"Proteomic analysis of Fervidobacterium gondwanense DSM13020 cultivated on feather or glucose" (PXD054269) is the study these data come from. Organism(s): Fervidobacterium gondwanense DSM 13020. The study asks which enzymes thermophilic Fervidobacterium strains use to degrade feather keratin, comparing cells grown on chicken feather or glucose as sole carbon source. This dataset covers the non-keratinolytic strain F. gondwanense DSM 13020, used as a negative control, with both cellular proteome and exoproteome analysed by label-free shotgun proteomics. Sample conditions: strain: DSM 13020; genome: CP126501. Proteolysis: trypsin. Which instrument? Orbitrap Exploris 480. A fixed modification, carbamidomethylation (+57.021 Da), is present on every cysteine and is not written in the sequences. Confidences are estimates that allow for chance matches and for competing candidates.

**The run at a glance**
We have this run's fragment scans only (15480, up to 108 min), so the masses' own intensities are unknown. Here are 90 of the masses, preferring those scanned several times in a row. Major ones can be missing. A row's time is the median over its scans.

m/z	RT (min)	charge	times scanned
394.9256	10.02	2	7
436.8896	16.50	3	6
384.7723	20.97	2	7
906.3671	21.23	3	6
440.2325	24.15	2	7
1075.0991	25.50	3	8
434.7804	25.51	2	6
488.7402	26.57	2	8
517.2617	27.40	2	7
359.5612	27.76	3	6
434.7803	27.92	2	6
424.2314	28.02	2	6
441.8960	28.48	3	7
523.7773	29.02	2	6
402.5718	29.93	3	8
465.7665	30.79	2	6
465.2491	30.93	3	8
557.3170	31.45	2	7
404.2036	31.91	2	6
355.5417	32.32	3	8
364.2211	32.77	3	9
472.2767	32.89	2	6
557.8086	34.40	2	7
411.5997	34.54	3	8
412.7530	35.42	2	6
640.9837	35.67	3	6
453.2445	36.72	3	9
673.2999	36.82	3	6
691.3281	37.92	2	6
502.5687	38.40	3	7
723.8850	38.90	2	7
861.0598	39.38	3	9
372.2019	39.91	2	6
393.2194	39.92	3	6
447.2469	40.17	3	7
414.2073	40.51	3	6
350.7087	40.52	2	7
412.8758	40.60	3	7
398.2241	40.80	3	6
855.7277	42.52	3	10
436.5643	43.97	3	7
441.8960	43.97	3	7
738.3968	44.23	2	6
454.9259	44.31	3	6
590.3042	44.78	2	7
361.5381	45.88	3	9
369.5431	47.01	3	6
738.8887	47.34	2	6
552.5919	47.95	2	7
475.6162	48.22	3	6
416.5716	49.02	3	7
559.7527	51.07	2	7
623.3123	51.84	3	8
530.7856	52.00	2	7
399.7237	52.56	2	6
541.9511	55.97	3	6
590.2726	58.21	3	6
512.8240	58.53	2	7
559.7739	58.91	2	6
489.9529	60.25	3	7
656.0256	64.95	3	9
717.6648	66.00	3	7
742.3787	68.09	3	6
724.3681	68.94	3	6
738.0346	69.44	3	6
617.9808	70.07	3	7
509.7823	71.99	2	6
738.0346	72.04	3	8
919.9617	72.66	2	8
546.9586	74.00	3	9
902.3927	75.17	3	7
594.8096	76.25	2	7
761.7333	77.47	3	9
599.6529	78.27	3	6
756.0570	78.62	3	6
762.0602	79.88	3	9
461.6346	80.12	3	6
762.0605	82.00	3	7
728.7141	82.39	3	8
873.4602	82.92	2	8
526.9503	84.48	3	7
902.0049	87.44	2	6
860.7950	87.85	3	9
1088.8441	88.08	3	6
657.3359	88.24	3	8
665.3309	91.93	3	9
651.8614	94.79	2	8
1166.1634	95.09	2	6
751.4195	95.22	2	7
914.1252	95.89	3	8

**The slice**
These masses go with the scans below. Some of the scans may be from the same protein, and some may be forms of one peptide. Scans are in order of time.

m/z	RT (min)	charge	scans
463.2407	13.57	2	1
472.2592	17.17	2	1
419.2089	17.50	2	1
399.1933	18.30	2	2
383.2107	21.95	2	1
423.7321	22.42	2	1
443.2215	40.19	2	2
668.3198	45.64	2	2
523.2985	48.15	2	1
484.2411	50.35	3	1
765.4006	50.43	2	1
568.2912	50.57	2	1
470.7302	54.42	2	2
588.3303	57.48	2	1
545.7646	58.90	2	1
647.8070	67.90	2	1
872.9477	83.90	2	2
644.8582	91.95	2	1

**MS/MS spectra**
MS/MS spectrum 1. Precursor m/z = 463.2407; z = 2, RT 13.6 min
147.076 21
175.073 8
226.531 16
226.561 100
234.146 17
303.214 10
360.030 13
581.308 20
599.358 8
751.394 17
Leading candidate: SSGLYDRK
Probability: 75%
Next best: anything else, probability 25%
Ions assigned:
147.076 21 a2
175.073 8 b2
226.531 16 ?
226.561 100 ?
234.146 17 ?
303.214 10 y2
360.030 13 ?
581.308 20 y4
599.358 8 ?
751.394 17 ?

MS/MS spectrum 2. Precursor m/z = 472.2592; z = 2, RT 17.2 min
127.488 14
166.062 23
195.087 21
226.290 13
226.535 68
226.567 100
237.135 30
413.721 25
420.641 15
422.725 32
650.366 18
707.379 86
Leading candidate: VHGTGFVAR
Probability: 90%
Ions assigned:
127.488 14 ?
166.062 23 ?
195.087 21 int HG
226.290 13 ?
226.535 68 ?
226.567 100 ?
237.135 30 b2
413.721 25 y8-18^2+
420.641 15 ?
422.725 32 y8^2+
650.366 18 y6
707.379 86 y7

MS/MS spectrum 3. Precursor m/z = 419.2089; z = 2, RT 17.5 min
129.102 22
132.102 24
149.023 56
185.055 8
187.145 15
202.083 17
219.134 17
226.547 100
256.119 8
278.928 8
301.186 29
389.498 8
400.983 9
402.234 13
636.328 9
Leading candidate: SNSFTPGK
Probability: 90%
Ions assigned:
129.102 22 y1-18
132.102 24 ?
149.023 56 ?
185.055 8 b2-17
187.145 15 ?
202.083 17 b2
219.134 17 ?
226.547 100 ?
256.119 8 ?
278.928 8 ?
301.186 29 y3
389.498 8 ?
400.983 9 ?
402.234 13 y4
636.328 9 y6

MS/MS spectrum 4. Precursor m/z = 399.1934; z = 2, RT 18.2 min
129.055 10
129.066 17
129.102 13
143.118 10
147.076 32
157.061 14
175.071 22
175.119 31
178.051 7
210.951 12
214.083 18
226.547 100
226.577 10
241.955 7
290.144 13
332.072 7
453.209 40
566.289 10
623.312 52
Leading candidate: SSGLYDR
Probability: 99%
Ions assigned:
129.055 10 ?
129.066 17 ?
129.102 13 ?
143.118 10 ?
147.076 32 a2
157.061 14 b2-18
175.071 22 b2
175.119 31 y1
178.051 7 ?
210.951 12 ?
214.083 18 b3-18
226.547 100 ?
226.577 10 ?
241.955 7 ?
290.144 13 y2
332.072 7 ?
453.209 40 y3
566.289 10 y4
623.312 52 y5

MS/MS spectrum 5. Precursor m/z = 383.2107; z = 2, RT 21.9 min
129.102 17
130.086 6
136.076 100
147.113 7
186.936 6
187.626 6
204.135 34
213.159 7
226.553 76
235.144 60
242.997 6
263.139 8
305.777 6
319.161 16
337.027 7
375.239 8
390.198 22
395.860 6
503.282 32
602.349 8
Leading candidate: YVIADGK
Probability: 99%
Ions assigned:
129.102 17 y1-18
130.086 6 y1-17
136.076 100 imm Y
147.113 7 y1
186.936 6 ?
187.626 6 ?
204.135 34 y2
213.159 7 int VI
226.553 76 ?
235.144 60 a2
242.997 6 ?
263.139 8 b2
305.777 6 ?
319.161 16 y3
337.027 7 ?
375.239 8 ?
390.198 22 y4
395.860 6 ?
503.282 32 y5
602.349 8 y6

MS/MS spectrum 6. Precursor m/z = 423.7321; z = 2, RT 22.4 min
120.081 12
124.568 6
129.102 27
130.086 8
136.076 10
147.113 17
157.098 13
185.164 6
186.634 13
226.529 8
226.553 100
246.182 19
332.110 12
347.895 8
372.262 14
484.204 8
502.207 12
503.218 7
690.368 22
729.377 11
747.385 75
Leading candidate: VGSEDIVK
Probability: 85%
Next best: anything else, probability 15%
Ions assigned:
120.081 12 ?
124.568 6 ?
129.102 27 a2
130.086 8 y1-17
136.076 10 ?
147.113 17 y1
157.098 13 b2
185.164 6 ?
186.634 13 ?
226.529 8 ?
226.553 100 ?
246.182 19 y2
332.110 12 int SED
347.895 8 ?
372.262 14 ?
484.204 8 ?
502.207 12 ?
503.218 7 ?
690.368 22 y6
729.377 11 y7-18
747.385 75 y7

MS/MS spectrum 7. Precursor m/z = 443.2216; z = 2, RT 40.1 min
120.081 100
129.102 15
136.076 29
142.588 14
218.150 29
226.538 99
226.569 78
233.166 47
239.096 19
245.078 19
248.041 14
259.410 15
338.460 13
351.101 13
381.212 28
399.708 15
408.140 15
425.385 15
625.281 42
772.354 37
Leading candidate: LFDEYAK
Probability: 85%
Next best: anything else, probability 15%
Ions assigned:
120.081 100 imm F
129.102 15 y1-18
136.076 29 imm Y
142.588 14 ?
218.150 29 y2
226.538 99 ?
226.569 78 ?
233.166 47 a2
239.096 19 ?
245.078 19 int DE
248.041 14 ?
259.410 15 ?
338.460 13 ?
351.101 13 ?
381.212 28 y3
399.708 15 ?
408.140 15 int DEY
425.385 15 ?
625.281 42 y5
772.354 37 y6

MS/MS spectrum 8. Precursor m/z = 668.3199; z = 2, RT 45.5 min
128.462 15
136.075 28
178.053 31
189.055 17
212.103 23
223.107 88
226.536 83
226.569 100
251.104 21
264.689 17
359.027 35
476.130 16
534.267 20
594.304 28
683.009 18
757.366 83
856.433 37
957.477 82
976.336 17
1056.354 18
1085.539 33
Leading candidate: SYQTVYTNGFR
Probability: 99%
Ions assigned:
128.462 15 ?
136.075 28 imm Y
178.053 31 ?
189.055 17 ?
212.103 23 ?
223.107 88 a2
226.536 83 ?
226.569 100 ?
251.104 21 b2
264.689 17 ?
359.027 35 ?
476.130 16 ?
534.267 20 y9-18^2+
594.304 28 y5
683.009 18 ?
757.366 83 y6
856.433 37 y7
957.477 82 y8
976.336 17 ?
1056.354 18 ?
1085.539 33 y9

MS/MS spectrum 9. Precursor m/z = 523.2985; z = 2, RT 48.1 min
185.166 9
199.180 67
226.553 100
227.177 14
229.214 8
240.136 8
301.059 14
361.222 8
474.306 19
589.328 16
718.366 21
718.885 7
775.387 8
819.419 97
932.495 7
Leading candidate: LITEDIVSR
Probability: 99%
Ions assigned:
185.166 9 ?
199.180 67 a2
226.553 100 ?
227.177 14 b2
229.214 8 ?
240.136 8 ?
301.059 14 ?
361.222 8 y3
474.306 19 y4
589.328 16 y5
718.366 21 y6
718.885 7 ?
775.387 8 ?
819.419 97 y7
932.495 7 y8

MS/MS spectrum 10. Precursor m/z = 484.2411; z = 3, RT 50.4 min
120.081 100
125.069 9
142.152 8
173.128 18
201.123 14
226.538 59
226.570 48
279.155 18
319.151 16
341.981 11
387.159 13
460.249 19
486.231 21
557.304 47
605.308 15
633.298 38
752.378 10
Leading candidate: RDDVFFNPGVER
Probability: 90%
Ions assigned:
120.081 100 imm F
125.069 9 ?
142.152 8 ?
173.128 18 ?
201.123 14 ?
226.538 59 ?
226.570 48 ?
279.155 18 y5^2+
319.151 16 ?
341.981 11 ?
387.159 13 b3
460.249 19 y4
486.231 21 b4
557.304 47 y5
605.308 15 ?
633.298 38 b5
752.378 10 ?

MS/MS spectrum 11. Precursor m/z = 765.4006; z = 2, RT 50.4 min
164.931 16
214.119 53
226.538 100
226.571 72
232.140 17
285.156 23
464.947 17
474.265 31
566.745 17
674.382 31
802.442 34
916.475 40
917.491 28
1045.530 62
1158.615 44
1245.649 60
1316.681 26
Leading candidate: VNASLENQSIEIGR
Probability: 99%
Ions assigned:
164.931 16 ?
214.119 53 b2
226.538 100 ?
226.571 72 ?
232.140 17 y2
285.156 23 b3
464.947 17 ?
474.265 31 y4
566.745 17 ?
674.382 31 y6
802.442 34 y7
916.475 40 y8
917.491 28 ?
1045.530 62 y9
1158.615 44 y10
1245.649 60 y11
1316.681 26 y12

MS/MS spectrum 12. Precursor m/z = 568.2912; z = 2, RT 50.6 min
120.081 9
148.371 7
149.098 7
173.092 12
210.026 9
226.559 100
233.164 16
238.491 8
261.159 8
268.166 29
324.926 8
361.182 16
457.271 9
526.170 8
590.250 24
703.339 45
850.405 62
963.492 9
Leading candidate: ATLFLNDGER
Probability: 99%
Ions assigned:
120.081 9 imm F
148.371 7 ?
149.098 7 ?
173.092 12 b2
210.026 9 ?
226.559 100 ?
233.164 16 int LF-28
238.491 8 ?
261.159 8 int LF
268.166 29 b3-18
324.926 8 ?
361.182 16 y3
457.271 9 ?
526.170 8 ?
590.250 24 y5
703.339 45 y6
850.405 62 y7
963.492 9 y8

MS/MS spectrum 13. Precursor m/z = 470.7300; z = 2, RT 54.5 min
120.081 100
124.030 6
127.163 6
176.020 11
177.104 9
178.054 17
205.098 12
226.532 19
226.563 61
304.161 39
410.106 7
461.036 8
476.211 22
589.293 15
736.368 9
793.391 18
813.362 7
Leading candidate: FGFIGDER
Probability: 99%
Ions assigned:
120.081 100 imm F
124.030 6 ?
127.163 6 ?
176.020 11 ?
177.104 9 a2
178.054 17 ?
205.098 12 b2
226.532 19 ?
226.563 61 ?
304.161 39 y2
410.106 7 ?
461.036 8 ?
476.211 22 y4
589.293 15 y5
736.368 9 y6
793.391 18 y7
813.362 7 ?

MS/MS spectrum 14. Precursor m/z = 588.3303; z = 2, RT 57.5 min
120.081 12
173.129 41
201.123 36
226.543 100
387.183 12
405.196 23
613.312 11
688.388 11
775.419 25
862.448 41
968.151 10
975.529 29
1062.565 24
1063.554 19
Leading candidate: ISLSSGLIEEK
Probability: 99%
Ions assigned:
120.081 12 ?
173.129 41 a2
201.123 36 b2
226.543 100 ?
387.183 12 y3-18
405.196 23 y3
613.312 11 ?
688.388 11 y6
775.419 25 y7
862.448 41 y8
968.151 10 ?
975.529 29 y9
1062.565 24 y10
1063.554 19 ?

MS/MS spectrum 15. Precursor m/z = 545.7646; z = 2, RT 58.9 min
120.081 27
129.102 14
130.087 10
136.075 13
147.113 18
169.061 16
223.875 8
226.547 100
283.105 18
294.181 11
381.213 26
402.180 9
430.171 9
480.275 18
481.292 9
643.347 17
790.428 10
Leading candidate: EGNFYVSFK
Probability: 99%
Ions assigned:
120.081 27 imm F
129.102 14 y1-18
130.087 10 y1-17
136.075 13 imm Y
147.113 18 y1
169.061 16 b2-18
223.875 8 ?
226.547 100 ?
283.105 18 b3-18
294.181 11 y2
381.213 26 y3
402.180 9 ?
430.171 9 b4-18
480.275 18 y4
481.292 9 ?
643.347 17 y5
790.428 10 ?

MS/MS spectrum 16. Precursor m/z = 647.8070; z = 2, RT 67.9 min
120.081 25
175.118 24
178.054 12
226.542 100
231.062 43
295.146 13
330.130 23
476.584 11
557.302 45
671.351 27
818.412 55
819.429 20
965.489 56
Against scan 10, the neutral mass is about 156.10 Da lighter. Recurring here: that scan's y5. Moved by the same mass: scan 10's b3 to 231.062 (b2 here), b4 to 330.130 (b3 here).
Leading candidate: DDVFFNPGVER
Probability: 99%
Ions assigned:
120.081 25 imm F
175.118 24 y1
178.054 12 ?
226.542 100 ?
231.062 43 b2
295.146 13 int FF
330.130 23 b3
476.584 11 ?
557.302 45 y5
671.351 27 y6
818.412 55 y7
819.429 20 ?
965.489 56 y8

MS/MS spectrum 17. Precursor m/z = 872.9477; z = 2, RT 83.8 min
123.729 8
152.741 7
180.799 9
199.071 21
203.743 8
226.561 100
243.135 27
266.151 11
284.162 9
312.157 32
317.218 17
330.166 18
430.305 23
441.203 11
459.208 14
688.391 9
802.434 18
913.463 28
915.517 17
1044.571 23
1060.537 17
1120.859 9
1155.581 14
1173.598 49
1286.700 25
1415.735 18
Leading candidate: ESLEIEEINEEIGLK
Probability: 99%
Ions assigned:
123.729 8 ?
152.741 7 ?
180.799 9 ?
199.071 21 b2-18
203.743 8 ?
226.561 100 ?
243.135 27 int LE
266.151 11 ?
284.162 9 ?
312.157 32 b3-18
317.218 17 y3
330.166 18 b3
430.305 23 y4
441.203 11 b4-18
459.208 14 b4
688.391 9 y6
802.434 18 y7
913.463 28 ?
915.517 17 y8
1044.571 23 y9
1060.537 17 ?
1120.859 9 ?
1155.581 14 y10-18
1173.598 49 y10
1286.700 25 y11
1415.735 18 y12

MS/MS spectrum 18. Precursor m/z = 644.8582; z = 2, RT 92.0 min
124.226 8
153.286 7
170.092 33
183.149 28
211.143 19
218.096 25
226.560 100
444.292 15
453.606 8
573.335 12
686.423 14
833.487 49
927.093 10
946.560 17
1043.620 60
Leading candidate: NMPLFLEGIVR
Probability: 99%
Ions assigned:
124.226 8 ?
153.286 7 ?
170.092 33 ?
183.149 28 int PL-28
211.143 19 int PL
218.096 25 a2
226.560 100 ?
444.292 15 y4
453.606 8 ?
573.335 12 y5
686.423 14 y6
833.487 49 y7
927.093 10 ?
946.560 17 y8
1043.620 60 y9

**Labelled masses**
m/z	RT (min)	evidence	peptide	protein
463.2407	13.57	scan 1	SSGLYDRK (uncertain)	Cellobiose phosphorylase (A0A1M7S434), if the peptide is right
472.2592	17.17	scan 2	VHGTGFVAR	Cellobiose phosphorylase (A0A1M7S434)
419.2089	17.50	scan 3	SNSFTPGK	Cellobiose phosphorylase (A0A1M7S434)
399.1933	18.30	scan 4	SSGLYDR	Cellobiose phosphorylase (A0A1M7S434)
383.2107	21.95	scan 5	YVIADGK	Cellobiose phosphorylase (A0A1M7S434)
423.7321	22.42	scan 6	VGSEDIVK	Cellobiose phosphorylase (A0A1M7S434)
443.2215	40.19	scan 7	LFDEYAK	Cellobiose phosphorylase (A0A1M7S434)
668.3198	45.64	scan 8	SYQTVYTNGFR	Cellobiose phosphorylase (A0A1M7S434)
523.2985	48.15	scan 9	LITEDIVSR	Cellobiose phosphorylase (A0A1M7S434)
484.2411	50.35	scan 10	RDDVFFNPGVER	Cellobiose phosphorylase (A0A1M7S434)
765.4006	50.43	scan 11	VNASLENQSIEIGR	Cellobiose phosphorylase (A0A1M7S434)
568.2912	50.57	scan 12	ATLFLNDGER	Cellobiose phosphorylase (A0A1M7S434)
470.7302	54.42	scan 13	FGFIGDER	Cellobiose phosphorylase (A0A1M7S434)
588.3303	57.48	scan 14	ISLSSGLIEEK	Cellobiose phosphorylase (A0A1M7S434)
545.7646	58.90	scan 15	EGNFYVSFK	Cellobiose phosphorylase (A0A1M7S434)
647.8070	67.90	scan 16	DDVFFNPGVER	Cellobiose phosphorylase (A0A1M7S434)
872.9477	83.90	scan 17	ESLEIEEINEEIGLK	Cellobiose phosphorylase (A0A1M7S434)
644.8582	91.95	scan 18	NMPLFLEGIVR	Cellobiose phosphorylase (A0A1M7S434)

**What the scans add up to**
- Scans 2, 3, 4, 5, 6, 7, 8, 9, 10, 11, 12, 13, 14, 15, 16, 17 and 18: 17 peptides of Cellobiose phosphorylase (SAMN02745226_00450, A0A1M7S434). These scans cover residues 70-80, 111-125, 216-224, 328-336, 345-351, 415-426, 482-489, 577-583, 744-751, 800-807, 815-825, 845-851, 858-871, 944-952 and 1030-1050 of its 1069 residues. Scan 1 may belong here too.